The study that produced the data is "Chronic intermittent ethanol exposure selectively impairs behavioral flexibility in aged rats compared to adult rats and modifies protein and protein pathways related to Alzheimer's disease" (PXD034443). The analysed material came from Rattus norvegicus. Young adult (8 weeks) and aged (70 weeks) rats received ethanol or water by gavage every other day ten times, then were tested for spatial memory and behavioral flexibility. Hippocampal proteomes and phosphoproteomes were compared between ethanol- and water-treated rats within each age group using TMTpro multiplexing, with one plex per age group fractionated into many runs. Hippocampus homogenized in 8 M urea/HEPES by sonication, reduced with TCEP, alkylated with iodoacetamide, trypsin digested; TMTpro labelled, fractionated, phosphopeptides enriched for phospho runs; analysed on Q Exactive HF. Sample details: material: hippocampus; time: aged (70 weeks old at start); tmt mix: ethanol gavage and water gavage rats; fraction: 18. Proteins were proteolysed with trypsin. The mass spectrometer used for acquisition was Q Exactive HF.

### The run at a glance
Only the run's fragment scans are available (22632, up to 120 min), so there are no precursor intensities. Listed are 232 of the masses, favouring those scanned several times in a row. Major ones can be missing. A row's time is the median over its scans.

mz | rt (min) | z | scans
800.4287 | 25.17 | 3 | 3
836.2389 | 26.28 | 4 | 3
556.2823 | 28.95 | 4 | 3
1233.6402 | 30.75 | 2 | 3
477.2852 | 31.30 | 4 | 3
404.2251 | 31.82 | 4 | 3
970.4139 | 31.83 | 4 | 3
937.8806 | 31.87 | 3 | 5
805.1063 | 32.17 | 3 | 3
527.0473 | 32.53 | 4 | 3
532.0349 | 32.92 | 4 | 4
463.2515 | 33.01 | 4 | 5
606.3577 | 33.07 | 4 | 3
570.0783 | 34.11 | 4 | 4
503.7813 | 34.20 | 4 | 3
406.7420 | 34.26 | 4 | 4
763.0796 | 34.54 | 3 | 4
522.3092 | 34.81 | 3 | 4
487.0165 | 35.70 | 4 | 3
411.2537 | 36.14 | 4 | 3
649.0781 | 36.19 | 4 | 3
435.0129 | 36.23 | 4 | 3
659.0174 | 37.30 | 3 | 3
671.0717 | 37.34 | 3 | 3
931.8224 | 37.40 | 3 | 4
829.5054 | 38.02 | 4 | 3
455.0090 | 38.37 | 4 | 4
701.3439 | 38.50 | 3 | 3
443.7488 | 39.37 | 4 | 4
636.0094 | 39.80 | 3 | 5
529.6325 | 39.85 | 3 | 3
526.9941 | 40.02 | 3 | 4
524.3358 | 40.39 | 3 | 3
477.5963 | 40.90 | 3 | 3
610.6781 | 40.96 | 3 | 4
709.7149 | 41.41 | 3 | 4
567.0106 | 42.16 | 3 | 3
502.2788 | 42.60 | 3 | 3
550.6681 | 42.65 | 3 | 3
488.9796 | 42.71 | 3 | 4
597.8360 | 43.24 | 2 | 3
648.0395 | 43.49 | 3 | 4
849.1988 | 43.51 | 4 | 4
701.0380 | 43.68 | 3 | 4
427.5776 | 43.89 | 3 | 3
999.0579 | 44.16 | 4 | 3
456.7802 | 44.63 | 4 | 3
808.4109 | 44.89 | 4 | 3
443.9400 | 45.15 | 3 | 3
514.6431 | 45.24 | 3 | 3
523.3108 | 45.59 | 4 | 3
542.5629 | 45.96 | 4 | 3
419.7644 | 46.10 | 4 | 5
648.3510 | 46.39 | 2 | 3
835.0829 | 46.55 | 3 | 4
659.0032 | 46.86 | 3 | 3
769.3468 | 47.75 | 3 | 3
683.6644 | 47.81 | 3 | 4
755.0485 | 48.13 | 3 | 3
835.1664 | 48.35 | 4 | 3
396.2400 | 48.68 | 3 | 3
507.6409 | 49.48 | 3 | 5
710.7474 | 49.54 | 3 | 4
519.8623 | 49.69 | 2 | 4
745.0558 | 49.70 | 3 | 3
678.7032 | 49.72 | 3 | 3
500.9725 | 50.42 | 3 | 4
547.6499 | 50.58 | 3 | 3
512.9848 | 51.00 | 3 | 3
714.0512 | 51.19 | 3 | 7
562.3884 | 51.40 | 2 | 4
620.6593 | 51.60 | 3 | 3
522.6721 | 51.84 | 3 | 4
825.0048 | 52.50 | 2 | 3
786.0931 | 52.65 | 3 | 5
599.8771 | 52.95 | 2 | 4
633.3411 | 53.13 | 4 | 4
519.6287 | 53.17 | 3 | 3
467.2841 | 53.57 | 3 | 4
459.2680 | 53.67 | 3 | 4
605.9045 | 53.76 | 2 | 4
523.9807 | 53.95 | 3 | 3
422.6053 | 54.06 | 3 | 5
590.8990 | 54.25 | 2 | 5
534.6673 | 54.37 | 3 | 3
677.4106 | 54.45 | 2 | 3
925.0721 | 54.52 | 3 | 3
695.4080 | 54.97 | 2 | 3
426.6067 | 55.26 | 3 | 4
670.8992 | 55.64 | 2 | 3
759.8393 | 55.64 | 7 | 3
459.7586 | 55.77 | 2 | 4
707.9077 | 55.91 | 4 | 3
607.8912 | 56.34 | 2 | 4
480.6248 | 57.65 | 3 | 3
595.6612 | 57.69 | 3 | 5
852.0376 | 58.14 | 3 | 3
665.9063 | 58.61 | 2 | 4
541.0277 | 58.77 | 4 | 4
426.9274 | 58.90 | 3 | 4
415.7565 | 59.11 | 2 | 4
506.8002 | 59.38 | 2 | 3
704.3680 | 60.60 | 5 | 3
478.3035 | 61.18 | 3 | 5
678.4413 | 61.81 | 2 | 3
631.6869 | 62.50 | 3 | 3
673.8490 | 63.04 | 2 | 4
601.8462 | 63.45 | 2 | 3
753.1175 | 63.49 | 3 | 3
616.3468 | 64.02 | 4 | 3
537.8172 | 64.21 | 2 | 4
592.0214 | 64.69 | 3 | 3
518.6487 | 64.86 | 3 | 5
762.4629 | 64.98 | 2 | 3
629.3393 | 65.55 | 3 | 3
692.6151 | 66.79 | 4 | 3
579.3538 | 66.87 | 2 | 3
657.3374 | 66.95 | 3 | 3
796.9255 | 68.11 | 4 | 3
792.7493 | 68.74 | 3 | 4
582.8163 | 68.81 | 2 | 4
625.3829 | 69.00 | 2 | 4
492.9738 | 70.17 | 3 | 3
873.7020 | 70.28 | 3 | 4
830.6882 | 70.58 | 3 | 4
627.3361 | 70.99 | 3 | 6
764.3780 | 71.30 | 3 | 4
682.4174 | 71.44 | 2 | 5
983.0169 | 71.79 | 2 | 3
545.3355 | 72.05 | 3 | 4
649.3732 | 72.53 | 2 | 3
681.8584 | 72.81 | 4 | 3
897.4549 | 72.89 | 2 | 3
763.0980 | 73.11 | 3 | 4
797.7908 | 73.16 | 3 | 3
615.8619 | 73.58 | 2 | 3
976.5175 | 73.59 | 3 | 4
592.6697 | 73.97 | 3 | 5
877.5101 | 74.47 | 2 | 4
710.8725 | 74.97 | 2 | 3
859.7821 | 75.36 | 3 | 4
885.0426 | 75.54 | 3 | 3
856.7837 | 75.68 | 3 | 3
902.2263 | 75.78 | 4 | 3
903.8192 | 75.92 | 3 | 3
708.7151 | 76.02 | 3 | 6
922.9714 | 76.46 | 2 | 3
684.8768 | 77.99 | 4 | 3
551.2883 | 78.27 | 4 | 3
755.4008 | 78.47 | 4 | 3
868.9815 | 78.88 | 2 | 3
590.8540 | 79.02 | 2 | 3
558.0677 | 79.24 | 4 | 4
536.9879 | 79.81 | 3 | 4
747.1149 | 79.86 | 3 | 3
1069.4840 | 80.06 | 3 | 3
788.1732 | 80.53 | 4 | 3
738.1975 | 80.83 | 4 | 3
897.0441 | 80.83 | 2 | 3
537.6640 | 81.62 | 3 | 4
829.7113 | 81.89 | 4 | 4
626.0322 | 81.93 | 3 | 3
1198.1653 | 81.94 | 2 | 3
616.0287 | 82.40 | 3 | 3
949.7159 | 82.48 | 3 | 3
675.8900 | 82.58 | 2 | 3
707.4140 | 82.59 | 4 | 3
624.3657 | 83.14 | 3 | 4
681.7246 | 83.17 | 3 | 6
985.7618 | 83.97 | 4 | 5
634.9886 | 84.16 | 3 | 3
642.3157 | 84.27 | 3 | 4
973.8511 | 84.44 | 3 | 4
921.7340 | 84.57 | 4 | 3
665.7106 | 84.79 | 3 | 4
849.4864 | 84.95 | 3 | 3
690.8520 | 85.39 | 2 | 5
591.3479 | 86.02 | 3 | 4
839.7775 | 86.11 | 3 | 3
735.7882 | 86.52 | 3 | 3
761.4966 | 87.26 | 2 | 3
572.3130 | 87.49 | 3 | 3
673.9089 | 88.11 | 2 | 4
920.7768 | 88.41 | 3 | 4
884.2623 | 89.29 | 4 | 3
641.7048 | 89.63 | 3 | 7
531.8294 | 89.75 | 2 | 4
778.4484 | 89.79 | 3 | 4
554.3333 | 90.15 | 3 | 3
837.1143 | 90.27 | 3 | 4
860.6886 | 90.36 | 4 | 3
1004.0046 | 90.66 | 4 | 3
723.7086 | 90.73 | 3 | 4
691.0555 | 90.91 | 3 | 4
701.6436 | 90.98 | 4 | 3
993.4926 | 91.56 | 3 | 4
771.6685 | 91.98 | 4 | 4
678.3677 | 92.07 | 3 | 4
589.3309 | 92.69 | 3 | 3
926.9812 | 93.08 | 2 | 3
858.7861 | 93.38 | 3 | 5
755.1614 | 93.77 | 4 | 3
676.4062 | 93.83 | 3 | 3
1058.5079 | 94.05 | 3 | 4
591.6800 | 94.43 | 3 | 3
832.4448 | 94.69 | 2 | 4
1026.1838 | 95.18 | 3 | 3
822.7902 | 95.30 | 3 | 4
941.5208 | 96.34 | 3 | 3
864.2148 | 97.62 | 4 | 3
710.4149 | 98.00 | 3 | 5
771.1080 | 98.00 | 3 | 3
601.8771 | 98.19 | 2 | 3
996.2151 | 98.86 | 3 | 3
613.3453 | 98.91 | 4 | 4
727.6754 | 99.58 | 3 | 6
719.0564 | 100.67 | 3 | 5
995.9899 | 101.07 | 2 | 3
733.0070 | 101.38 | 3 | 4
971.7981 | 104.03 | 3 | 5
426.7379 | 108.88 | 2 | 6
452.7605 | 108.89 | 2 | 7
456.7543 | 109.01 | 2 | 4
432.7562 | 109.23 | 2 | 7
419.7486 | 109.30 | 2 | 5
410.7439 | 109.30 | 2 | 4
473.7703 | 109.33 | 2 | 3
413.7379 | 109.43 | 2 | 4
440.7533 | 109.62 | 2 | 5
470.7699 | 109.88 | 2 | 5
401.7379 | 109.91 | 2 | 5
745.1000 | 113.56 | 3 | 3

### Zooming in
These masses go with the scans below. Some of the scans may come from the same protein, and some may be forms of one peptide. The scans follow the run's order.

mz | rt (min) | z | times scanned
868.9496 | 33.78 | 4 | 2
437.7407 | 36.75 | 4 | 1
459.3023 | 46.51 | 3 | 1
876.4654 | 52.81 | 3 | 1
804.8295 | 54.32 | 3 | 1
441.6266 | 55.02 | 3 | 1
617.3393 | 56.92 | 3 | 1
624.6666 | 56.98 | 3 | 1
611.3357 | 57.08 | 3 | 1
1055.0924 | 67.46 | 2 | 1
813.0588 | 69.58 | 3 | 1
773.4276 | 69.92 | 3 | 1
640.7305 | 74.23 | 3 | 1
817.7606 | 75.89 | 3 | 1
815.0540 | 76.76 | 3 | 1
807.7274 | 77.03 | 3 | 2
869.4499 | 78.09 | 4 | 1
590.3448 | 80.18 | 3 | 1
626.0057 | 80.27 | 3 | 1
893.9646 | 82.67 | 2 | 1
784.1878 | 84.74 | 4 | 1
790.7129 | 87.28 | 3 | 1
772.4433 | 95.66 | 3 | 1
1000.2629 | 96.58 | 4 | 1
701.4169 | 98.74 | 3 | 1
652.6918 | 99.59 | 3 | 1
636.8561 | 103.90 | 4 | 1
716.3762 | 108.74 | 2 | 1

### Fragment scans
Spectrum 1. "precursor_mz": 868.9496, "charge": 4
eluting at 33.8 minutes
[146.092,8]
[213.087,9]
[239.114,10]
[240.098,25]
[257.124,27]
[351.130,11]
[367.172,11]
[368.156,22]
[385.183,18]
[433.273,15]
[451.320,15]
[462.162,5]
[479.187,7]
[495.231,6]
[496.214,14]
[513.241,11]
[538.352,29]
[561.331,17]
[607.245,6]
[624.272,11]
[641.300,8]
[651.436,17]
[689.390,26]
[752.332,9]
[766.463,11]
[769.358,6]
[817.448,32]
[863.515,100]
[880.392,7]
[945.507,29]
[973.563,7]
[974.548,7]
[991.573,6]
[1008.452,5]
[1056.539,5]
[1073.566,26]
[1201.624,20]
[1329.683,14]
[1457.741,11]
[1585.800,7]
Peptide matches: {"[TMTpro]-QQQQQQQQQQQQQQQQQQPDLSK[TMTpro]": "99%"}
From: Glucocorticoid receptor (Nr3c1, P06536)
Fragment assignments:
| m/z | ion |
|---|---|
| 451.32 | y1 |
| 538.35 | y2 |
| 651.44 | y3 |
| 766.46 | y4 |
| 863.52 | y5 |
| 991.57 | y6 |
| 433.27 | b1 |
| 561.33 | b2 |
| 689.39 | b3 |
| 817.45 | b4 |
| 945.51 | b5 |
| 1073.57 | b6 |
| 1201.62 | b7 |
| 1329.68 | b8 |
| 1457.74 | b9 |
| 1585.80 | b10 |
| 973.56 | y6-H2O |
| 974.55 | y6-NH3 |
| 1056.54 | b6-NH3 |
| 213.09 | int PD |
| 257.12 | int QQ |
| 385.18 | int QQQ |
| 513.24 | int QQQQ |

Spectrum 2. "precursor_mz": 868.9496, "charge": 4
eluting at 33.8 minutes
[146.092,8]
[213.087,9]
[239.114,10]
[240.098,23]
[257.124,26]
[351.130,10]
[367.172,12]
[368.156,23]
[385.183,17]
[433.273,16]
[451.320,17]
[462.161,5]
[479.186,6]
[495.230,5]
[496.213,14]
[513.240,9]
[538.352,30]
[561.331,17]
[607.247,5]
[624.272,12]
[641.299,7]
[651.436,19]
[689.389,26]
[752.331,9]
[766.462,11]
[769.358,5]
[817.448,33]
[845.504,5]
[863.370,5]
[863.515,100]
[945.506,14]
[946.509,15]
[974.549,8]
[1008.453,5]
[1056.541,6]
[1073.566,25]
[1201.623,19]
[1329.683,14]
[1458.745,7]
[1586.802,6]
Same precursor as scan 1 and at about the same time. The peaks in common include that scan's b6, b7, b8, y1, y2, y3, y4 and y5.
Peptide matches: {"[TMTpro]-QQQQQQQQQQQQQQQQQQPDLSK[TMTpro]": "99%"}
From: Glucocorticoid receptor (Nr3c1, P06536)
Fragment assignments:
| m/z | ion |
|---|---|
| 451.32 | y1 |
| 538.35 | y2 |
| 651.44 | y3 |
| 766.46 | y4 |
| 863.52 | y5 |
| 433.27 | b1 |
| 561.33 | b2 |
| 689.39 | b3 |
| 817.45 | b4 |
| 945.51 | b5 |
| 1073.57 | b6 |
| 1201.62 | b7 |
| 1329.68 | b8 |
| 845.50 | y5-H2O |
| 974.55 | y6-NH3 |
| 1056.54 | b6-NH3 |
| 213.09 | int PD |
| 257.12 | int QQ |
| 385.18 | int QQQ |
| 513.24 | int QQQQ |
| 946.51 | b5 isotope |

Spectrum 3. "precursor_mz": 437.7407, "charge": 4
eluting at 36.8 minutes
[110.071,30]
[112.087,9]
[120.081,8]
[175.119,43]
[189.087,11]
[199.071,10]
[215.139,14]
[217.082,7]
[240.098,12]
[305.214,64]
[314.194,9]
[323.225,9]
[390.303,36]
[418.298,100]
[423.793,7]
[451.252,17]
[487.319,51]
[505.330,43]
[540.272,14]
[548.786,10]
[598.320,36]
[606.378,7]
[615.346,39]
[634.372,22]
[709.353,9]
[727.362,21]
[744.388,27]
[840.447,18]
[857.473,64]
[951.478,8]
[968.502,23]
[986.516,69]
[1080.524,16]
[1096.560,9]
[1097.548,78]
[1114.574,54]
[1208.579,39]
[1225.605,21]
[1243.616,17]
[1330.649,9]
Peptide matches: {"[TMTpro]-LSEQELEFHRR": "99%"}
From: MICOS complex subunit Mic60 (Immt, Q3KR86)
Fragment assignments:
| m/z | ion |
|---|---|
| 175.12 | y1 |
| 615.35 | y4 |
| 744.39 | y5 |
| 857.47 | y6 |
| 986.52 | y7 |
| 1114.57 | y8 |
| 1243.62 | y9 |
| 1330.65 | y10 |
| 418.30 | b1 |
| 505.33 | b2 |
| 634.37 | b3 |
| 314.19 | y2-NH3 |
| 451.25 | y3-NH3 |
| 598.32 | y4-NH3 |
| 727.36 | y5-NH3 |
| 840.45 | y6-NH3 |
| 968.50 | y7-H2O |
| 1096.56 | y8-H2O |
| 1097.55 | y8-NH3 |
| 548.79 | y8-H2O++ |
| 1225.61 | y9-H2O |
| 487.32 | b2-H2O |
| 390.30 | a1 |
| 606.38 | a3 |
| 189.09 | int SE-CO |
| 199.07 | int SE-H2O |
| 217.08 | int SE |
| 110.07 | immonium H |
| 112.09 | immonium R-NH3 |
| 120.08 | immonium F |
| 305.21 | whole tag |

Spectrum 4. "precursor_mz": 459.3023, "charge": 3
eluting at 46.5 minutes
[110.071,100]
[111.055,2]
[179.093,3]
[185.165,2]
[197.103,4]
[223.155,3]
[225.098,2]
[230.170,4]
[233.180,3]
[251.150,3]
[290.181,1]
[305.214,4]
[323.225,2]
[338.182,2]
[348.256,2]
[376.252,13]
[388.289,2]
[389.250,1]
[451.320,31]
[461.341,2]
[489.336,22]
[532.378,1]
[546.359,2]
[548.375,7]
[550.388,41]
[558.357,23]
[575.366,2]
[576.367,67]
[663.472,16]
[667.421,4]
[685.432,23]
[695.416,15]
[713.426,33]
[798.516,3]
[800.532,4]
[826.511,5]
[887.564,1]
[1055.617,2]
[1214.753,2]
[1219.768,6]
Peptide matches: {"[TMTpro]-ALSHLVK[TMTpro]": "95%"}
From: FERM and PDZ domain-containing protein 4 (Frmpd4, A0A8I6ALA6)
Fragment assignments:
| m/z | ion |
|---|---|
| 451.32 | y1 |
| 550.39 | y2 |
| 663.47 | y3 |
| 800.53 | y4 |
| 887.56 | y5 |
| 376.25 | b1 |
| 489.34 | b2 |
| 576.37 | b3 |
| 713.43 | b4 |
| 826.51 | b5 |
| 532.38 | y2-H2O |
| 558.36 | b3-H2O |
| 695.42 | b4-H2O |
| 348.26 | a1 |
| 461.34 | a2 |
| 548.38 | a3 |
| 685.43 | a4 |
| 798.52 | a5 |
| 197.10 | int SH-CO |
| 223.16 | int HL-CO |
| 225.10 | int SH |
| 251.15 | int HL |
| 338.18 | int LSH |
| 110.07 | immonium H |
| 305.21 | whole tag |

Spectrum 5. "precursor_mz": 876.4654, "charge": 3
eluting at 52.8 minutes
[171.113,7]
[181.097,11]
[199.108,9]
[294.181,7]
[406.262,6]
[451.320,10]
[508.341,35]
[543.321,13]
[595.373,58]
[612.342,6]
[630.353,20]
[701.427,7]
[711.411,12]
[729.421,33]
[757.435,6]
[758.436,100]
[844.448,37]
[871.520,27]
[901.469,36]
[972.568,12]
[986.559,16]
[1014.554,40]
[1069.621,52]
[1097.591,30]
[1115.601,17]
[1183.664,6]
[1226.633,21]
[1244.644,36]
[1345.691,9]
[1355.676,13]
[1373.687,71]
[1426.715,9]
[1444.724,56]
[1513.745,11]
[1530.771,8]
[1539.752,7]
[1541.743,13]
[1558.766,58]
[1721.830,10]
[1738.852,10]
Peptide matches: {"[TMTpro]-THSVN[Deamidated]GITEEANPTIYSGK[TMTpro]": "99%"}
From: Cold shock domain-containing protein E1 (Csde1, P18395)
Fragment assignments:
| m/z | ion |
|---|---|
| 451.32 | y1 |
| 508.34 | y2 |
| 595.37 | y3 |
| 758.44 | y4 |
| 871.52 | y5 |
| 972.57 | y6 |
| 1069.62 | y7 |
| 1183.66 | y8 |
| 406.26 | b1 |
| 543.32 | b2 |
| 630.35 | b3 |
| 729.42 | b4 |
| 844.45 | b5 |
| 901.47 | b6 |
| 1014.55 | b7 |
| 1115.60 | b8 |
| 1244.64 | b9 |
| 1373.69 | b10 |
| 1444.72 | b11 |
| 1558.77 | b12 |
| 612.34 | b3-H2O |
| 711.41 | b4-H2O |
| 1097.59 | b8-H2O |
| 1226.63 | b9-H2O |
| 1355.68 | b10-H2O |
| 1426.72 | b11-H2O |
| 1541.74 | b12-NH3 |
| 1738.85 | b14-H2O |
| 701.43 | a4 |
| 986.56 | a7 |
| 1345.69 | a10 |
| 1530.77 | a12 |
| 171.11 | int GI |
| 181.10 | int PT-H2O |
| 199.11 | int PT |

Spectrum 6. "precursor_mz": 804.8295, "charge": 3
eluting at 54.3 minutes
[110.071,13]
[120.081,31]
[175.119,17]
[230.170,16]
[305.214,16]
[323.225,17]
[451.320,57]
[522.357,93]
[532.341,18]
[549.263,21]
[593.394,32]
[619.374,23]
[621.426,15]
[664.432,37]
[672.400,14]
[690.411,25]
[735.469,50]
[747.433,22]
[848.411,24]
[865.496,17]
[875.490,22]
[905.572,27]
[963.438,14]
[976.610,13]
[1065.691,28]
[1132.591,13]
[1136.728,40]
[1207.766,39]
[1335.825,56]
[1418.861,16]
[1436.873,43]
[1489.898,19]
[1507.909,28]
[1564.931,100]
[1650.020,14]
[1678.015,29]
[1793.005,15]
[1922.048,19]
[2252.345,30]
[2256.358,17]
Peptide matches: {"[TMTpro]-K[TMTpro]GTGIAAQTAGIAAAAK[TMTpro]": "99%"}
From: Mitochondrial ribosomal protein S11 (Mrps11, D4A040)
Fragment assignments:
| m/z | ion |
|---|---|
| 451.32 | y1 |
| 522.36 | y2 |
| 593.39 | y3 |
| 664.43 | y4 |
| 735.47 | y5 |
| 905.57 | y7 |
| 976.61 | y8 |
| 1065.69 | b5 |
| 1136.73 | b6 |
| 1207.77 | b7 |
| 1335.83 | b8 |
| 1436.87 | b9 |
| 1507.91 | b10 |
| 1564.93 | b11 |
| 1678.02 | b12 |
| 1418.86 | b9-H2O |
| 1489.90 | b10-H2O |
| 1650.02 | a12 |
| 305.21 | whole tag |
Probably mixed in: [TMTpro]-GAVSAGQQELDK[TMTpro]ESGTSVDEVAK[TMTpro] [z=4] - b3 532.34, b4 619.37, y3 621.43, b5 690.41, b6 747.43, y5 865.50, b7 875.49, b9 1132.59, b12 1793.01, b13 1922.05

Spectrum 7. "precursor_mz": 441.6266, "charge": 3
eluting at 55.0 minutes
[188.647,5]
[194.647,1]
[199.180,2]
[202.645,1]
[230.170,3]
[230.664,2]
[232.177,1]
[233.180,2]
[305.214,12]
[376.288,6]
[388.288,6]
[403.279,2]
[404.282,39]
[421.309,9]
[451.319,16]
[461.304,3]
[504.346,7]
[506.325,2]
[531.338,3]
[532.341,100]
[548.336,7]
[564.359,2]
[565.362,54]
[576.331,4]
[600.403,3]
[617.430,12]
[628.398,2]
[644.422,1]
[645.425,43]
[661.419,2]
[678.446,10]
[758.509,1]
Peptide matches: {"[TMTpro]-VLVAANK[TMTpro]": "65%", "[TMTpro]-GALVLNK[TMTpro]": "10%"}
From: HEAT repeat containing 5B (Heatr5b, A0ABK0LGW6), if the peptide is right
Fragment assignments (best match):
| m/z | ion |
|---|---|
| 451.32 | y1 |
| 565.36 | y2 |
| 404.28 | b1 |
| 758.51 | b5 |
| 548.34 | y2-NH3 |
| 376.29 | a1 |
| 305.21 | whole tag |

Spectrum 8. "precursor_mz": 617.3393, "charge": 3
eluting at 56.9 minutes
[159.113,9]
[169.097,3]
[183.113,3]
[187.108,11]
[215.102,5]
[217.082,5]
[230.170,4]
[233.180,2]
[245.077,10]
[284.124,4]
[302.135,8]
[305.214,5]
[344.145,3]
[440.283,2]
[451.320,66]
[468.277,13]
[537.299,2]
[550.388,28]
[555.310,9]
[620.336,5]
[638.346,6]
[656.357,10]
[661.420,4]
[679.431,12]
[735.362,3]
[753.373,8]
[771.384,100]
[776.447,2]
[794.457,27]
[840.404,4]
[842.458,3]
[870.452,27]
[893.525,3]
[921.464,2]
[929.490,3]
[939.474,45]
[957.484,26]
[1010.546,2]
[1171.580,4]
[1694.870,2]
Peptide matches: {"[TMTpro]-YSTDVSVDEVK[TMTpro]": "99%"}
From: Glutamate dehydrogenase 1, mitochondrial (Glud1, P10860)
Fragment assignments:
| m/z | ion |
|---|---|
| 451.32 | y1 |
| 550.39 | y2 |
| 679.43 | y3 |
| 794.46 | y4 |
| 893.53 | y5 |
| 468.28 | b1 |
| 555.31 | b2 |
| 656.36 | b3 |
| 771.38 | b4 |
| 870.45 | b5 |
| 957.48 | b6 |
| 1171.58 | b8 |
| 661.42 | y3-H2O |
| 776.45 | y4-H2O |
| 537.30 | b2-H2O |
| 638.35 | b3-H2O |
| 753.37 | b4-H2O |
| 939.47 | b6-H2O |
| 440.28 | a1 |
| 842.46 | a5 |
| 929.49 | a6 |
| 159.11 | int VS-CO |
| 169.10 | int VS-H2O |
| 187.11 | int VS |
| 215.10 | int DV |
| 217.08 | int TD |
| 245.08 | int DE |
| 284.12 | int DVS-H2O |
| 302.14 | int DVS |
| 344.15 | int VDE |
| 305.21 | whole tag |

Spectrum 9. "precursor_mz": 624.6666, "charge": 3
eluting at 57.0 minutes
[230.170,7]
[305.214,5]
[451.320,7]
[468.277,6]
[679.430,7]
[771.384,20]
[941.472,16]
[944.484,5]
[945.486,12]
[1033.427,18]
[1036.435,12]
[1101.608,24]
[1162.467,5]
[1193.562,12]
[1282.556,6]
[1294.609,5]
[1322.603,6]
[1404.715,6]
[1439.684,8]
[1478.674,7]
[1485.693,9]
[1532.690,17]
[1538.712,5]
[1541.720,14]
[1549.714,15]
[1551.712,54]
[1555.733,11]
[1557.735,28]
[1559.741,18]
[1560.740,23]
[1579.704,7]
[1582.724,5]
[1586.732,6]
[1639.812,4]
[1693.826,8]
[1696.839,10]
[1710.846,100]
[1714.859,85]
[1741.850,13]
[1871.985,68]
Peptide matches: {"[TMTpro]-YSTDVSVDEVK[TMTpro] with a sodium ion in place of a proton (+21.982 Da); the site is not settled": "40%"}
From: Glutamate dehydrogenase 1, mitochondrial (Glud1, P10860), if the peptide is right
Fragment assignments:
| m/z | ion |
|---|---|
| 451.32 | y1 |
| 679.43 | y3 |
| 1101.61 | y7 |
| 1404.72 | y10 |
| 468.28 | b1 |
| 771.38 | b4 |
| 1193.56 | b8 |
| 1322.60 | b9 |
| 1294.61 | a9 |
| 1871.99 | precursor |
| 305.21 | whole tag |

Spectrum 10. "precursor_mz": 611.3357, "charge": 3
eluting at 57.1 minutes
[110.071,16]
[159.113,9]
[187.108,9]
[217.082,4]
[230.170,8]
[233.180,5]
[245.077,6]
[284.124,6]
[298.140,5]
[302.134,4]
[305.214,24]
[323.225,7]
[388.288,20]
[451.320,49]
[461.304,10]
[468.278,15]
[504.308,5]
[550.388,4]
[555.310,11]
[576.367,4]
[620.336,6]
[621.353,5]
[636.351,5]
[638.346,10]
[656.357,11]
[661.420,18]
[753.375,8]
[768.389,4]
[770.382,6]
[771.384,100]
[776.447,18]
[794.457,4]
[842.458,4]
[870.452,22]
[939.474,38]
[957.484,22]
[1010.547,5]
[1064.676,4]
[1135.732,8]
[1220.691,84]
Relative to scan 8, the neutral mass is about 18.01 Da lighter. Recurring here: that scan's b1, b2, b3, b4, b5, b6, y1 and y2. Shifted by that mass: that scan's y3 to 661.42, y4 to 776.45.
Peptide matches: {"[TMTpro]-YSTDVSVDE[Dehydrated]VK[TMTpro]": "80%", "[TMTpro]-YSTDVSVD[Dehydrated]EVK[TMTpro]": "10%"}
From: Glutamate dehydrogenase 1, mitochondrial (Glud1, P10860)
Fragment assignments (best match):
| m/z | ion |
|---|---|
| 451.32 | y1 |
| 550.39 | y2 |
| 661.42 | y3 |
| 776.45 | y4 |
| 468.28 | b1 |
| 555.31 | b2 |
| 656.36 | b3 |
| 771.38 | b4 |
| 870.45 | b5 |
| 957.48 | b6 |
| 638.35 | b3-H2O |
| 753.38 | b4-H2O |
| 939.47 | b6-H2O |
| 842.46 | a5 |
| 159.11 | int VS-CO |
| 187.11 | int VS |
| 217.08 | int TD |
| 284.12 | int DVS-H2O |
| 302.13 | int DVS |
| 305.21 | whole tag |

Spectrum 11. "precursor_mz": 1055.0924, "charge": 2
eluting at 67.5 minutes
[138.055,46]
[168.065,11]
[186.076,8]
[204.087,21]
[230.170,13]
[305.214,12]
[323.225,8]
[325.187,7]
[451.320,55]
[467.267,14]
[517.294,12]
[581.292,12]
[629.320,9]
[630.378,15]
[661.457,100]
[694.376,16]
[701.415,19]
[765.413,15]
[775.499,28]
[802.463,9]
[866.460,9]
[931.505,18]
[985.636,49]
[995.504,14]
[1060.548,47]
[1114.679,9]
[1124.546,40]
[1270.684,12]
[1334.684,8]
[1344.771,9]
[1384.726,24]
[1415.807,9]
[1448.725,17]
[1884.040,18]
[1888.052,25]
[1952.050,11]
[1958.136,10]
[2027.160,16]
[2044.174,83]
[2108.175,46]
Peptide matches: {"[TMTpro]-M[Oxidation]EIATEEPLNPIK[TMTpro]": "99%"}
From: inorganic diphosphatase (Ppa2, A6HVU8)
Fragment assignments:
| m/z | ion |
|---|---|
| 451.32 | y1 |
| 661.46 | y3 |
| 775.50 | y4 |
| 985.64 | y6 |
| 1114.68 | y7 |
| 1344.77 | y9 |
| 1415.81 | y10 |
| 581.29 | b2 |
| 694.38 | b3 |
| 765.41 | b4 |
| 866.46 | b5 |
| 995.50 | b6 |
| 1124.55 | b7 |
| 1334.68 | b9 |
| 1448.73 | b10 |
| 517.29 | b2-CH4SO |
| 630.38 | b3-CH4SO |
| 701.42 | b4-CH4SO |
| 802.46 | b5-CH4SO |
| 931.51 | b6-CH4SO |
| 1060.55 | b7-CH4SO |
| 1270.68 | b9-CH4SO |
| 1384.73 | b10-CH4SO |
| 325.19 | int PLN |
| 305.21 | whole tag |

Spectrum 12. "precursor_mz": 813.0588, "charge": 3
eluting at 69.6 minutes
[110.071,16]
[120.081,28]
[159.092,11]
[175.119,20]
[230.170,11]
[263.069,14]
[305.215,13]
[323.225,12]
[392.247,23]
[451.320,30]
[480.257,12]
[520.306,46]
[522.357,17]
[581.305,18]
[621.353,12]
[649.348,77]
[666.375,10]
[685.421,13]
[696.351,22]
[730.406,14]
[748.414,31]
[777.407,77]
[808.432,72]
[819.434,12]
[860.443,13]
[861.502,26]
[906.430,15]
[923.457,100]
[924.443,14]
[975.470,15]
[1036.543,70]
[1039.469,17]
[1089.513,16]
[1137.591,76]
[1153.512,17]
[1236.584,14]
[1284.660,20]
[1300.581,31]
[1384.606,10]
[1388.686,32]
Peptide matches: {"[TMTpro]-SQEQM[Oxidation]DNFTLDINTAYAR": "99%"}
From: MICOS complex subunit Mic60 (Immt, Q3KR86)
Fragment assignments:
| m/z | ion |
|---|---|
| 175.12 | y1 |
| 480.26 | y4 |
| 581.31 | y5 |
| 808.43 | y7 |
| 923.46 | y8 |
| 1036.54 | y9 |
| 1137.59 | y10 |
| 1284.66 | y11 |
| 392.25 | b1 |
| 520.31 | b2 |
| 649.35 | b3 |
| 777.41 | b4 |
| 924.44 | b5 |
| 1039.47 | b6 |
| 1153.51 | b7 |
| 1300.58 | b8 |
| 860.44 | b5-CH4SO |
| 906.43 | b5-H2O |
| 975.47 | b6-CH4SO |
| 1089.51 | b7-CH4SO |
| 1236.58 | b8-CH4SO |
| 1384.61 | b9-NH3 |
| 621.35 | a3 |
| 263.07 | int M[Oxidation]D |
| 120.08 | immonium F |
| 305.22 | whole tag |

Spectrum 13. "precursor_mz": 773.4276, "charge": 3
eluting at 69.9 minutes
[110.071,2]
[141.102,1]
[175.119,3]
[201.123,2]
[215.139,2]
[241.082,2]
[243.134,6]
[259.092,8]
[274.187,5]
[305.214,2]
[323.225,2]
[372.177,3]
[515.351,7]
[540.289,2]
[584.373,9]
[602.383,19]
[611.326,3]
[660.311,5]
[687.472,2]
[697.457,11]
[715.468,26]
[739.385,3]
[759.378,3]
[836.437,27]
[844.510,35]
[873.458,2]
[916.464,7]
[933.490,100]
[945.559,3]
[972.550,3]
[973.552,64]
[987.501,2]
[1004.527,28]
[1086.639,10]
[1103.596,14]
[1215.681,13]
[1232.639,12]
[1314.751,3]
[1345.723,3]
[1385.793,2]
Peptide matches: {"[TMTpro]-PLSIEEIEVAPPQAHEVR": "99%"}
From: Alcohol dehydrogenase class-3 (Adh5, P12711)
Fragment assignments:
| m/z | ion |
|---|---|
| 175.12 | y1 |
| 274.19 | y2 |
| 540.29 | y4 |
| 611.33 | y5 |
| 739.39 | y6 |
| 836.44 | y7 |
| 933.49 | y8 |
| 1004.53 | y9 |
| 1103.60 | y10 |
| 1232.64 | y11 |
| 1345.72 | y12 |
| 515.35 | b2 |
| 602.38 | b3 |
| 715.47 | b4 |
| 844.51 | b5 |
| 973.55 | b6 |
| 1086.64 | b7 |
| 1215.68 | b8 |
| 1314.75 | b9 |
| 1385.79 | b10 |
| 916.46 | y8-NH3 |
| 987.50 | y9-NH3 |
| 584.37 | b3-H2O |
| 697.46 | b4-H2O |
| 687.47 | a4 |
| 945.56 | a6 |
| 201.12 | int LS |
| 215.14 | int IE-CO |
| 241.08 | int EE-H2O |
| 243.13 | int IE |
| 259.09 | int EE |
| 372.18 | int IEE |
| 660.31 | int PPQAHE |
| 110.07 | immonium H |
| 305.21 | whole tag |

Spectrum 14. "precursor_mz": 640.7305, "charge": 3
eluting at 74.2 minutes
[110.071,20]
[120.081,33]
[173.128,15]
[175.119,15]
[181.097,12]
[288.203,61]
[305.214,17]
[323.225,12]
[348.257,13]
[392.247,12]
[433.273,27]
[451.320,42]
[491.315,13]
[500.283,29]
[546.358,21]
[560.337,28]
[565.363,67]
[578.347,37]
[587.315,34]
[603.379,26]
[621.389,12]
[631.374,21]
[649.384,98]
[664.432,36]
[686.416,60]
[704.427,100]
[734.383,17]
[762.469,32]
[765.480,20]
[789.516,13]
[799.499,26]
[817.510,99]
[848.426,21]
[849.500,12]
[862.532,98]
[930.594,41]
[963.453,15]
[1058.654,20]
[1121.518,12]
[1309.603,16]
Peptide matches: {"[TMTpro]-QLGTLLQPTVNK[TMTpro]": "99%"}
From: Potassium/sodium hyperpolarization-activated cyclic nucleotide-gated channel 3 (Hcn3, Q9JKA8)
Fragment assignments:
| m/z | ion |
|---|---|
| 451.32 | y1 |
| 565.36 | y2 |
| 664.43 | y3 |
| 765.48 | y4 |
| 862.53 | y5 |
| 433.27 | b1 |
| 546.36 | b2 |
| 603.38 | b3 |
| 704.43 | b4 |
| 817.51 | b5 |
| 930.59 | b6 |
| 1058.65 | b7 |
| 686.42 | b4-H2O |
| 799.50 | b5-H2O |
| 789.52 | a5 |
| 305.21 | whole tag |

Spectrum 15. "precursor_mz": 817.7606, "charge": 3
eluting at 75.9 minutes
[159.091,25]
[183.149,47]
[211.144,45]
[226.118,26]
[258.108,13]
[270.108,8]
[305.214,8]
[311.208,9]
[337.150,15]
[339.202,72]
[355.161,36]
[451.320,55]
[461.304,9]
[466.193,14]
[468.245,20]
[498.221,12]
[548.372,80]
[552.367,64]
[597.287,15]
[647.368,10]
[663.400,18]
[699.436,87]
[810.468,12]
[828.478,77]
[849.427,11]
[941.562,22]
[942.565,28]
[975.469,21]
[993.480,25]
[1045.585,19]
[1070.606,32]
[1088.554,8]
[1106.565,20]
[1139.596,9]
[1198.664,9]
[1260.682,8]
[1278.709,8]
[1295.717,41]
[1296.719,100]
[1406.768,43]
Peptide matches: {"[TMTpro]-GVGESDGSIWNPDGIDPK[TMTpro]": "99%"}
From: Glutamate dehydrogenase 1, mitochondrial (Glud1, P10860)
Fragment assignments:
| m/z | ion |
|---|---|
| 451.32 | y1 |
| 548.37 | y2 |
| 663.40 | y3 |
| 1045.59 | y7 |
| 461.30 | b2 |
| 647.37 | b4 |
| 849.43 | b6 |
| 993.48 | b8 |
| 1106.57 | b9 |
| 975.47 | b8-H2O |
| 1088.55 | b9-H2O |
| 270.11 | int PDG |
| 498.22 | int PDGID |
| 159.09 | immonium W |
| 305.21 | whole tag |

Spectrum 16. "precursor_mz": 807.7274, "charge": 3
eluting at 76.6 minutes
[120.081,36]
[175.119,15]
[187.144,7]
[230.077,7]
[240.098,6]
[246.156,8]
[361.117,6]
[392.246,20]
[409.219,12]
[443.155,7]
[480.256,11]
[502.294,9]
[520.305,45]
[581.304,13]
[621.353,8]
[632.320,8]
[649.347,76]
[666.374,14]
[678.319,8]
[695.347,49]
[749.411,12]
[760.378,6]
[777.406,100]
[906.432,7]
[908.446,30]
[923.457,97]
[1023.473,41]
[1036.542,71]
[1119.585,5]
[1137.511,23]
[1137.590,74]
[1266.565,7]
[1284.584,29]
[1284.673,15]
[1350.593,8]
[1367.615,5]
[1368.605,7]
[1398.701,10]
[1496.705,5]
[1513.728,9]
Against scan 12, the neutral mass is about 15.99 Da lighter. Recurring here: scan 12's b3, b4, y1, y4, y5, y8, y9 and y10. Moved by the same mass: scan 12's b5 to 908.45, b6 to 1023.47, b7 to 1137.51, b8 to 1284.58.
Peptide matches: {"[TMTpro]-SQEQMDNFTLDINTAYAR": "99%"}
From: MICOS complex subunit Mic60 (Immt, Q3KR86)
Fragment assignments:
| m/z | ion |
|---|---|
| 175.12 | y1 |
| 246.16 | y2 |
| 409.22 | y3 |
| 480.26 | y4 |
| 581.30 | y5 |
| 695.35 | y6 |
| 923.46 | y8 |
| 1036.54 | y9 |
| 1137.59 | y10 |
| 1398.70 | y12 |
| 1513.73 | y13 |
| 392.25 | b1 |
| 520.31 | b2 |
| 649.35 | b3 |
| 777.41 | b4 |
| 908.45 | b5 |
| 1023.47 | b6 |
| 1137.51 | b7 |
| 1284.58 | b8 |
| 678.32 | y6-NH3 |
| 906.43 | y8-NH3 |
| 1119.59 | y10-H2O |
| 1496.71 | y13-NH3 |
| 502.29 | b2-H2O |
| 632.32 | b3-NH3 |
| 760.38 | b4-NH3 |
| 1266.57 | b8-H2O |
| 1367.62 | b9-H2O |
| 1368.61 | b9-NH3 |
| 621.35 | a3 |
| 749.41 | a4 |
| 230.08 | int DN |
| 361.12 | int MDN |
| 120.08 | immonium F |

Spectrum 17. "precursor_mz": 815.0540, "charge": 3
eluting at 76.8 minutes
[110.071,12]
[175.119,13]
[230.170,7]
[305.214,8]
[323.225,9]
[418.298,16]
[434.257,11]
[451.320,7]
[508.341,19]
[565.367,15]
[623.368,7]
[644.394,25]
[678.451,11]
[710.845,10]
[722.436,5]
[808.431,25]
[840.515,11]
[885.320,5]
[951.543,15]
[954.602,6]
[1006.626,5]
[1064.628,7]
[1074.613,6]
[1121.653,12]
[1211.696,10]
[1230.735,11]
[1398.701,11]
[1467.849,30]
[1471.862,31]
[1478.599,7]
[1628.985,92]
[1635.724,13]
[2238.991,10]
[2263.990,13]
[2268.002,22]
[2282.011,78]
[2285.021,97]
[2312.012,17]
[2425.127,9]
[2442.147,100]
Peptide matches: {"[TMTpro]-SQEQMDNFTLDINTAYAR plus a sodium ion in place of a proton (+21.982 Da), site not determined": "40%"}
From: MICOS complex subunit Mic60 (Immt, Q3KR86), if the peptide is right
Fragment assignments:
| m/z | ion |
|---|---|
| 175.12 | y1 |
| 808.43 | y7 |
| 1398.70 | y12 |
| 1635.72 | b11 |
| 305.21 | whole tag |

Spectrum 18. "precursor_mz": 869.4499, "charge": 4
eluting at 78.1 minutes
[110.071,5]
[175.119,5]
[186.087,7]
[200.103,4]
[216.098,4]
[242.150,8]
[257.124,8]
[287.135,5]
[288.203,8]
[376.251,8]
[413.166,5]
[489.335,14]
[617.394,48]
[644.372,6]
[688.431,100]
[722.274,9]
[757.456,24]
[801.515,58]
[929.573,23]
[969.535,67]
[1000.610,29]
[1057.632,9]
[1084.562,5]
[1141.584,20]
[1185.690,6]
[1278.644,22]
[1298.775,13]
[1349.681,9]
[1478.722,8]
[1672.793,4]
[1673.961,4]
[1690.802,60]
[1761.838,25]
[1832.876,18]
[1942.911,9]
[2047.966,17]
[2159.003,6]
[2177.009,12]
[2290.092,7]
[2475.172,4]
Peptide matches: {"[TMTpro]-ALQALQAGQLESQAAPDEAHGDPDLGAVELR": "99%"}
From: Serine/threonine-protein kinase N1 (Pkn1, Q63433)
Fragment assignments:
| m/z | ion |
|---|---|
| 175.12 | y1 |
| 288.20 | y2 |
| 644.37 | y6 |
| 757.46 | y7 |
| 969.54 | y9 |
| 1084.56 | y10 |
| 1141.58 | y11 |
| 1278.64 | y12 |
| 1349.68 | y13 |
| 1478.72 | y14 |
| 1690.80 | y16 |
| 1761.84 | y17 |
| 1832.88 | y18 |
| 2047.97 | y20 |
| 2177.01 | y21 |
| 2290.09 | y22 |
| 2475.17 | y24 |
| 376.25 | b1 |
| 489.34 | b2 |
| 617.39 | b3 |
| 688.43 | b4 |
| 801.52 | b5 |
| 929.57 | b6 |
| 1000.61 | b7 |
| 1057.63 | b8 |
| 1185.69 | b9 |
| 1298.78 | b10 |
| 1672.79 | y16-H2O |
| 1942.91 | y19-H2O |
| 2159.00 | y21-H2O |
| 186.09 | int GQ |
| 200.10 | int QA |
| 216.10 | int SQ |
| 242.15 | int LQ |
| 257.12 | int QAG |
| 287.14 | int SQA |
| 413.17 | int APDE |
| 110.07 | immonium H |

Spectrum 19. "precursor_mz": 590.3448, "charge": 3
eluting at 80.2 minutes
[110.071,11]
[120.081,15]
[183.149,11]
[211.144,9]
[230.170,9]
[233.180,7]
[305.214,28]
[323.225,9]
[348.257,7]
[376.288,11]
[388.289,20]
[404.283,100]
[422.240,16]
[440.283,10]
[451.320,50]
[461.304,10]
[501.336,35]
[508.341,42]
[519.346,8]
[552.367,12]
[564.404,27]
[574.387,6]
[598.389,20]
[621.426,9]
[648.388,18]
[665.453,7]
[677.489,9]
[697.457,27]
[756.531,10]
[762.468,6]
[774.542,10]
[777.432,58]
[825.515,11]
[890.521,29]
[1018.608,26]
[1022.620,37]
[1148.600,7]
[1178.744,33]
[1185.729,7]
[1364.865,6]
Peptide matches: {"[TMTpro]-TLEELEELGK[TMTpro]": "99%"}
From: UTP14A small subunit processome component (Utp14a, A0A8I6AJ81)
Fragment assignments:
| m/z | ion |
|---|---|
| 451.32 | y1 |
| 508.34 | y2 |
| 621.43 | y3 |
| 519.35 | b2 |
| 648.39 | b3 |
| 777.43 | b4 |
| 890.52 | b5 |
| 1148.60 | b7 |
| 501.34 | b2-H2O |
| 305.21 | whole tag |

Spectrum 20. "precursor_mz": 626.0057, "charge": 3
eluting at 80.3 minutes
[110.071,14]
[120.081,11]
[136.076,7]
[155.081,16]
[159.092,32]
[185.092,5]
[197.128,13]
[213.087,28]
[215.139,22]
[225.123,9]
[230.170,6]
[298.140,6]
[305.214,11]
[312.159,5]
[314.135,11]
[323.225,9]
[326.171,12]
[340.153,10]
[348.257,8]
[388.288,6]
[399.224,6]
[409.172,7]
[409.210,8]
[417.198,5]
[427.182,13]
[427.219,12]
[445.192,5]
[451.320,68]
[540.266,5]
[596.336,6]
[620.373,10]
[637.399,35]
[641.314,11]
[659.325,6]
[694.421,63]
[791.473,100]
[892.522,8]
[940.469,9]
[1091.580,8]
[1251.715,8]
Peptide matches: {"ELDSITPDITPGWK[TMTpro]": "99%"}
From: MICOS complex subunit Mic60 (Immt, Q3KR86)
Fragment assignments:
| m/z | ion |
|---|---|
| 451.32 | y1 |
| 637.40 | y2 |
| 694.42 | y3 |
| 791.47 | y4 |
| 892.52 | y5 |
| 445.19 | b4 |
| 659.33 | b6 |
| 620.37 | y2-NH3 |
| 225.12 | b2-H2O |
| 340.15 | b3-H2O |
| 427.18 | b4-H2O |
| 540.27 | b5-H2O |
| 641.31 | b6-H2O |
| 215.14 | a2 |
| 417.20 | a4 |
| 155.08 | int PG |
| 185.09 | int PD-CO |
| 213.09 | int PD |
| 314.14 | int TPD |
| 326.17 | int PDI |
| 399.22 | int SITP |
| 427.22 | int ITPD |
| 159.09 | immonium W |
| 305.21 | whole tag |

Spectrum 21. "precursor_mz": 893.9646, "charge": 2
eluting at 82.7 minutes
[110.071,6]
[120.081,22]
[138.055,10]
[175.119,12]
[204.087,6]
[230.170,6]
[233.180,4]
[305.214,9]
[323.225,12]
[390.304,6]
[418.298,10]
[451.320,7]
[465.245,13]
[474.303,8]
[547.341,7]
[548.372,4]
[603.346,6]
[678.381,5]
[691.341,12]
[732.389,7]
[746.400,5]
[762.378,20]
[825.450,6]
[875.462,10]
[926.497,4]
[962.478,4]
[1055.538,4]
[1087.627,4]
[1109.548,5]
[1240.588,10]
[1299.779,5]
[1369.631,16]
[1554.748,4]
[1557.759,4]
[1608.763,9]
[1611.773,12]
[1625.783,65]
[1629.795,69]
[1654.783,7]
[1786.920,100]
Peptide matches: {"[TMTpro]-IEMFTEEESLVR": "99%"}
From: FERM and PDZ domain-containing protein 4 (Frmpd4, A0A8I6ALA6)
Fragment assignments:
| m/z | ion |
|---|---|
| 175.12 | y1 |
| 474.30 | y4 |
| 603.35 | y5 |
| 732.39 | y6 |
| 962.48 | y8 |
| 1109.55 | y9 |
| 1240.59 | y10 |
| 1369.63 | y11 |
| 418.30 | b1 |
| 547.34 | b2 |
| 678.38 | b3 |
| 825.45 | b4 |
| 926.50 | b5 |
| 1055.54 | b6 |
| 390.30 | a1 |
| 1786.92 | precursor |
| 120.08 | immonium F |
| 305.21 | whole tag |

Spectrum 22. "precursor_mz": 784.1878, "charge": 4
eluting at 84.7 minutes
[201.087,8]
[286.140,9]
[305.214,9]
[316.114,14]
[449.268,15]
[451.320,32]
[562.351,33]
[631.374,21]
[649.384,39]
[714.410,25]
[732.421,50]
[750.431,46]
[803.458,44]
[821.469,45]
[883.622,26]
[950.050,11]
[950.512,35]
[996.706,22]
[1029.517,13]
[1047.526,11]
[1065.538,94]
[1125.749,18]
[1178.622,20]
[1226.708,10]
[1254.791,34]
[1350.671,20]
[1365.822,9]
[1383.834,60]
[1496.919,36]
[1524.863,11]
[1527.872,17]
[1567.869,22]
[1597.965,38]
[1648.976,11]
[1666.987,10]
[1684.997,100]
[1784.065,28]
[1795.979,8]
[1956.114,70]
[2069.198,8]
Peptide matches: {"[TMTpro]-GSLSTAEDLGDVSTLEEELK[TMTpro]K[TMTpro]": "99%"}
From: DDHD domain containing 2 (Ddhd2, D3ZJ91)
Fragment assignments:
| m/z | ion |
|---|---|
| 451.32 | y1 |
| 883.62 | y2 |
| 996.71 | y3 |
| 1125.75 | y4 |
| 1254.79 | y5 |
| 1383.83 | y6 |
| 1496.92 | y7 |
| 1597.97 | y8 |
| 1685.00 | y9 |
| 1784.07 | y10 |
| 950.05 | y11++ |
| 1956.11 | y12 |
| 2069.20 | y13 |
| 449.27 | b2 |
| 562.35 | b3 |
| 649.38 | b4 |
| 750.43 | b5 |
| 821.47 | b6 |
| 950.51 | b7 |
| 1065.54 | b8 |
| 1178.62 | b9 |
| 1350.67 | b11 |
| 1365.82 | y6-H2O |
| 1666.99 | y9-H2O |
| 631.37 | b4-H2O |
| 732.42 | b5-H2O |
| 803.46 | b6-H2O |
| 1047.53 | b8-H2O |
| 201.09 | int AE |
| 286.14 | int DLG |
| 316.11 | int AED |
| 305.21 | whole tag |

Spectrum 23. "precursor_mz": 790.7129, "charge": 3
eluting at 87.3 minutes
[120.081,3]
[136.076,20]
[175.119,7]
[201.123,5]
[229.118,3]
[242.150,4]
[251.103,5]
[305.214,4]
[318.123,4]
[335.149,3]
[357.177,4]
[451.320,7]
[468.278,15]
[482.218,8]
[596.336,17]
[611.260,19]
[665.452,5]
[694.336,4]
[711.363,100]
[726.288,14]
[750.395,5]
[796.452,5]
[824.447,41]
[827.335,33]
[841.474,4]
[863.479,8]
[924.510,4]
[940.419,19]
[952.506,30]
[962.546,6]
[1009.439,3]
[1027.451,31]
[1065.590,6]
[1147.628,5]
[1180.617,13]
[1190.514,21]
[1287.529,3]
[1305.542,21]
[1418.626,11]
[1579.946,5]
Peptide matches: {"[TMTpro]-YQDLQLDYSLTDEFC[Carbamidomethyl]R": "99%"}
From: Dedicator of cytokinesis 9 (Dock9, F1LSM8)
Fragment assignments:
| m/z | ion |
|---|---|
| 175.12 | y1 |
| 335.15 | y2 |
| 482.22 | y3 |
| 611.26 | y4 |
| 726.29 | y5 |
| 827.34 | y6 |
| 940.42 | y7 |
| 1027.45 | y8 |
| 1190.51 | y9 |
| 1305.54 | y10 |
| 1418.63 | y11 |
| 468.28 | b1 |
| 596.34 | b2 |
| 711.36 | b3 |
| 824.45 | b4 |
| 952.51 | b5 |
| 1065.59 | b6 |
| 1180.62 | b7 |
| 318.12 | y2-NH3 |
| 1009.44 | y8-H2O |
| 1287.53 | y10-H2O |
| 694.34 | b3-NH3 |
| 796.45 | a4 |
| 924.51 | a5 |
| 201.12 | int SL |
| 229.12 | int DL |
| 242.15 | int LQ |
| 251.10 | int YS |
| 357.18 | int QDL |
| 120.08 | immonium F |
| 136.08 | immonium Y |
| 305.21 | whole tag |

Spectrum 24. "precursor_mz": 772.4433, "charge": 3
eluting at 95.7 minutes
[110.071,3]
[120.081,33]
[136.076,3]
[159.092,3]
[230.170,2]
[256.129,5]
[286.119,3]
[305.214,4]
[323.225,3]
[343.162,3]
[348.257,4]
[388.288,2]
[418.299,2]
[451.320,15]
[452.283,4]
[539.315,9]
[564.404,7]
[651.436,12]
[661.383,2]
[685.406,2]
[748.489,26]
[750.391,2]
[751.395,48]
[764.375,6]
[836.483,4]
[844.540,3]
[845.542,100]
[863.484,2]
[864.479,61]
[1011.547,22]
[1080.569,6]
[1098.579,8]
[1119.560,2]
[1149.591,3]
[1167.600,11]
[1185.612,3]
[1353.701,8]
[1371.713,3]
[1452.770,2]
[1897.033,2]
Peptide matches: {"[TMTpro]-FSPDIFSSVSVPPSLK[TMTpro]": "99%"}
From: Enhancer of mRNA-decapping protein 4 (Edc4, Q3ZAV8)
Fragment assignments:
| m/z | ion |
|---|---|
| 451.32 | y1 |
| 564.40 | y2 |
| 651.44 | y3 |
| 748.49 | y4 |
| 845.54 | y5 |
| 452.28 | b1 |
| 539.32 | b2 |
| 751.40 | b4 |
| 864.48 | b5 |
| 1011.55 | b6 |
| 1098.58 | b7 |
| 1185.61 | b8 |
| 1371.71 | b10 |
| 1080.57 | b7-H2O |
| 1167.60 | b8-H2O |
| 1353.70 | b10-H2O |
| 1452.77 | b11-H2O |
| 836.48 | a5 |
| 120.08 | immonium F |
| 305.21 | whole tag |

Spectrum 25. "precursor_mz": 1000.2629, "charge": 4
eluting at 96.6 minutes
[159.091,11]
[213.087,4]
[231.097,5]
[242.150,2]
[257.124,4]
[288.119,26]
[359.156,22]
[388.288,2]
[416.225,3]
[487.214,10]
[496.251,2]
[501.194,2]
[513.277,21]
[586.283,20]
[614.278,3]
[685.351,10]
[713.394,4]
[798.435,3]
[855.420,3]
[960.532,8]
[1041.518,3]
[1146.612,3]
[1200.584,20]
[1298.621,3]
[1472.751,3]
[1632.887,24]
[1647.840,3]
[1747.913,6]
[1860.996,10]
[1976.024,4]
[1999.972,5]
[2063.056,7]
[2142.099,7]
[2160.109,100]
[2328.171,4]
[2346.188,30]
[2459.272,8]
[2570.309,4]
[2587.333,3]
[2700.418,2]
Peptide matches: unidentified

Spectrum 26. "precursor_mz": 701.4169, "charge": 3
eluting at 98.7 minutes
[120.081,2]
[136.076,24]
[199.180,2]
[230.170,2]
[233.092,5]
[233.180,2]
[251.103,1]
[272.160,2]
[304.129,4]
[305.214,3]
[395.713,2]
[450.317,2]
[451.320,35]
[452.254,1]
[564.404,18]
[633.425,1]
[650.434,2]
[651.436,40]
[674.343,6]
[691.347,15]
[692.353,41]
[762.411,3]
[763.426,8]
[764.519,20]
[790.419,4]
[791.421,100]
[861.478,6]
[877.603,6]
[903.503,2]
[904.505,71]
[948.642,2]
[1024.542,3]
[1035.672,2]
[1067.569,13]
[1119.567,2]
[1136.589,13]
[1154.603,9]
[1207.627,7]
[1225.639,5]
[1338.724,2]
Peptide matches: {"[TMTpro]-DGTNVLYSALISLK[TMTpro]": "99%"}
From: DnaJ heat shock protein family (Hsp40) member B5 (Dnajb5, A0A0G2K9H9)
Fragment assignments:
| m/z | ion |
|---|---|
| 451.32 | y1 |
| 564.40 | y2 |
| 651.44 | y3 |
| 764.52 | y4 |
| 877.60 | y5 |
| 948.64 | y6 |
| 1035.67 | y7 |
| 692.35 | b4 |
| 791.42 | b5 |
| 904.51 | b6 |
| 1067.57 | b7 |
| 1154.60 | b8 |
| 1225.64 | b9 |
| 1338.72 | b10 |
| 633.43 | y3-H2O |
| 674.34 | b4-H2O |
| 1136.59 | b8-H2O |
| 1207.63 | b9-H2O |
| 763.43 | a5 |
| 233.09 | int YS-H2O |
| 251.10 | int YS |
| 272.16 | int SAL |
| 136.08 | immonium Y |
| 305.21 | whole tag |

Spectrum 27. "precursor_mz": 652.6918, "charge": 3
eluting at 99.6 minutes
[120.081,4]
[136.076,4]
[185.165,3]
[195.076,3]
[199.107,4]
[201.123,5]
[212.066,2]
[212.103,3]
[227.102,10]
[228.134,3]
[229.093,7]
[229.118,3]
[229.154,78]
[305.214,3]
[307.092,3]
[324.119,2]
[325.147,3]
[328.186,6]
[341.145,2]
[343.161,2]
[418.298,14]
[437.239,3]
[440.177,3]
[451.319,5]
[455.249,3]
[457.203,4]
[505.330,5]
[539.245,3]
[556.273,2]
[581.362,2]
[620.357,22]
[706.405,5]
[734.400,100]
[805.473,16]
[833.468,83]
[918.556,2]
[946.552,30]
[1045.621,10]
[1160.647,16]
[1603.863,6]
Peptide matches: {"[TMTpro]-ISDNVLVDINNPEPL": "99%"}
From: T-complex protein 1 subunit epsilon (Cct5, Q68FQ0)
Fragment assignments:
| m/z | ion |
|---|---|
| 229.15 | y2 |
| 455.25 | y4 |
| 418.30 | b1 |
| 505.33 | b2 |
| 620.36 | b3 |
| 734.40 | b4 |
| 833.47 | b5 |
| 946.55 | b6 |
| 1045.62 | b7 |
| 1160.65 | b8 |
| 437.24 | y4-H2O |
| 706.41 | a4 |
| 805.47 | a5 |
| 918.56 | a6 |
| 199.11 | int PE-CO |
| 201.12 | int DI-CO |
| 212.10 | int NP |
| 227.10 | int PE |
| 228.13 | int IN |
| 229.09 | int NN |
| 229.12 | int DI |
| 328.19 | int LVD |
| 341.15 | int NPE |
| 343.16 | int DIN |
| 457.20 | int DINN |
| 305.21 | whole tag |

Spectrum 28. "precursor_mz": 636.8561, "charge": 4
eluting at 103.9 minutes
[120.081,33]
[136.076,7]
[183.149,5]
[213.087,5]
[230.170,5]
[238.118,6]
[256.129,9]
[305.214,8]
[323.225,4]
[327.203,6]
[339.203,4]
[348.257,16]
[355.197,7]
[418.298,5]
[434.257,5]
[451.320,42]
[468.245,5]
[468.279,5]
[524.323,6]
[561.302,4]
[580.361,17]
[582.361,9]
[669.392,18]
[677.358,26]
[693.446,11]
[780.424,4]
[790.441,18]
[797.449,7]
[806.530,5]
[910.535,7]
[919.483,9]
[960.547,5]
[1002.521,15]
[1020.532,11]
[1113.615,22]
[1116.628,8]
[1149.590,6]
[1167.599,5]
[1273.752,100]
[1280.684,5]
Peptide matches: {"[TMTpro]-EWGLETFLPSAVLQSMK[TMTpro]": "99%"}
From: FERM and PDZ domain-containing protein 4 (Frmpd4, A0A8I6ALA6)
Fragment assignments:
| m/z | ion |
|---|---|
| 451.32 | y1 |
| 582.36 | y2 |
| 669.39 | y3 |
| 797.45 | y4 |
| 910.54 | y5 |
| 434.26 | b1 |
| 677.36 | b3 |
| 790.44 | b4 |
| 919.48 | b5 |
| 1020.53 | b6 |
| 1167.60 | b7 |
| 1280.68 | b8 |
| 780.42 | y4-NH3 |
| 1002.52 | b6-H2O |
| 1149.59 | b7-H2O |
| 238.12 | int PSA-H2O |
| 256.13 | int PSA |
| 355.20 | int PSAV |
| 468.28 | int PSAVL |
| 120.08 | immonium F |
| 305.21 | whole tag |

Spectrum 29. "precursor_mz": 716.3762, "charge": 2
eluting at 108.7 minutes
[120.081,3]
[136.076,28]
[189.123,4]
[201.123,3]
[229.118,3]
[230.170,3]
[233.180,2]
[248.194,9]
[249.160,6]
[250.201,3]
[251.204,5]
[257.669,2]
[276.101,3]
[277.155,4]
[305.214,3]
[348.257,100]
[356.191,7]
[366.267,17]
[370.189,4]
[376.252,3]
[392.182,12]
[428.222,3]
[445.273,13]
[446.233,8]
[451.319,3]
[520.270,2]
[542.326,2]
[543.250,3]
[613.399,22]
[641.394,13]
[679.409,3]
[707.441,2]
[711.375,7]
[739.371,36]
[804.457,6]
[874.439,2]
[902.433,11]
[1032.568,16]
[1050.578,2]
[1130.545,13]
Peptide matches: {"[TMTpro]-AS[Phospho]PVYLDILG": "99%"}
From: BDNF/NT-3 growth factors receptor (Ntrk2, Q63604)
Fragment assignments:
| m/z | ion |
|---|---|
| 189.12 | y2 |
| 376.25 | b1 |
| 543.25 | b2 |
| 739.37 | b4 |
| 902.43 | b5 |
| 1130.55 | b7 |
| 445.27 | b2-H3PO4 |
| 542.33 | b3-H3PO4 |
| 641.39 | b4-H3PO4 |
| 804.46 | b5-H3PO4 |
| 1032.57 | b7-H3PO4 |
| 348.26 | a1 |
| 711.38 | a4 |
| 874.44 | a5 |
| 201.12 | int LD-CO |
| 229.12 | int LD |
| 249.16 | int YL-CO |
| 277.16 | int YL |
| 392.18 | int YLD |
| 136.08 | immonium Y |
| 305.21 | whole tag |

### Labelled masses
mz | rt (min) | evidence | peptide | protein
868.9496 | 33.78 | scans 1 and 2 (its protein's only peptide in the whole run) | [TMTpro]-QQQQQQQQQQQQQQQQQQPDLSK[TMTpro] | Nr3c1 (rests on one peptide)
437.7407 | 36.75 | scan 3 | [TMTpro]-LSEQELEFHRR | Immt
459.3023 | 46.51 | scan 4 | [TMTpro]-ALSHLVK[TMTpro] | Frmpd4
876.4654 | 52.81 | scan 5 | [TMTpro]-THSVN[Deamidated]GITEEANPTIYSGK[TMTpro] | Csde1
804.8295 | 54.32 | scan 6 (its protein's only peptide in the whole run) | [TMTpro]-K[TMTpro]GTGIAAQTAGIAAAAK[TMTpro] | Mrps11 (rests on one peptide)
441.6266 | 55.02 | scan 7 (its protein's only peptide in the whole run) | [TMTpro]-VLVAANK[TMTpro] (uncertain) | Heatr5b, if the peptide is right (rests on one peptide)
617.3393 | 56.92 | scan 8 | [TMTpro]-YSTDVSVDEVK[TMTpro] | Glud1
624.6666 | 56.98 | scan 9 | [TMTpro]-YSTDVSVDEVK[TMTpro] + a sodium ion in place of a proton (+21.982 Da) (site open) (only a guess) | Glud1, if the peptide is right
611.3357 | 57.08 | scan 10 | [TMTpro]-YSTDVSVDE[Dehydrated]VK[TMTpro] (site uncertain) | Glud1
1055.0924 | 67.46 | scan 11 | [TMTpro]-M[Oxidation]EIATEEPLNPIK[TMTpro] | Ppa2
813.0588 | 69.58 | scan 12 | [TMTpro]-SQEQM[Oxidation]DNFTLDINTAYAR | Immt
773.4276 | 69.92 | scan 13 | [TMTpro]-PLSIEEIEVAPPQAHEVR | Adh5
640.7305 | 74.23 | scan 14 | [TMTpro]-QLGTLLQPTVNK[TMTpro] | Hcn3
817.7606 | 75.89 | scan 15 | [TMTpro]-GVGESDGSIWNPDGIDPK[TMTpro] | Glud1
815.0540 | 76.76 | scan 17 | [TMTpro]-SQEQMDNFTLDINTAYAR with a sodium ion in place of a proton (+21.982 Da) (unlocalised) (only a guess) | Immt, if the peptide is right
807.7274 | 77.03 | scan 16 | [TMTpro]-SQEQMDNFTLDINTAYAR | Immt
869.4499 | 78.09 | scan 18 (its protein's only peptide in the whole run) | [TMTpro]-ALQALQAGQLESQAAPDEAHGDPDLGAVELR | Pkn1 (rests on one peptide)
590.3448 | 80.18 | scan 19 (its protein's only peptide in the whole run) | [TMTpro]-TLEELEELGK[TMTpro] | Utp14a (rests on one peptide)
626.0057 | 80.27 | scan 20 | ELDSITPDITPGWK[TMTpro] | Immt
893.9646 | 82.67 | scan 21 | [TMTpro]-IEMFTEEESLVR | Frmpd4
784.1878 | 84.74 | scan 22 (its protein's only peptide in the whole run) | [TMTpro]-GSLSTAEDLGDVSTLEEELK[TMTpro]K[TMTpro] | Ddhd2 (rests on one peptide)
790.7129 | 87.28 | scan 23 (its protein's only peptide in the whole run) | [TMTpro]-YQDLQLDYSLTDEFC[Carbamidomethyl]R | Dock9 (rests on one peptide)
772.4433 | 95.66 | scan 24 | [TMTpro]-FSPDIFSSVSVPPSLK[TMTpro] | Edc4
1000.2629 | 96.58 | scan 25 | unknown | -
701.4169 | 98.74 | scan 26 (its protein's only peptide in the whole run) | [TMTpro]-DGTNVLYSALISLK[TMTpro] | Dnajb5 (rests on one peptide)
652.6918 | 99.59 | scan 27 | [TMTpro]-ISDNVLVDINNPEPL | Cct5
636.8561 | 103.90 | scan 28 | [TMTpro]-EWGLETFLPSAVLQSMK[TMTpro] | Frmpd4
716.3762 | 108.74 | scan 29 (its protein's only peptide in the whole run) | [TMTpro]-AS[Phospho]PVYLDILG | Ntrk2 (rests on one peptide)

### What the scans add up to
- Scans 3, 12, 16 and 20: 3 peptides of MICOS complex subunit Mic60 (Immt, Q3KR86). These scans cover residues 324-337 and 469-497 of its 609 residues. Scan 17 may belong here too.
- Scans 4, 21 and 28: 3 peptides of FERM and PDZ domain-containing protein 4 (Frmpd4, A0A8I6ALA6). These scans cover residues 359-375, 382-388 and 470-481 of its 1759 residues.
- Scans 8, 10 and 15: 2 peptides of Glutamate dehydrogenase 1, mitochondrial (Glud1, P10860). These scans cover residues 152-162 and 329-346 of its 558 residues. Scan 9 may belong here too.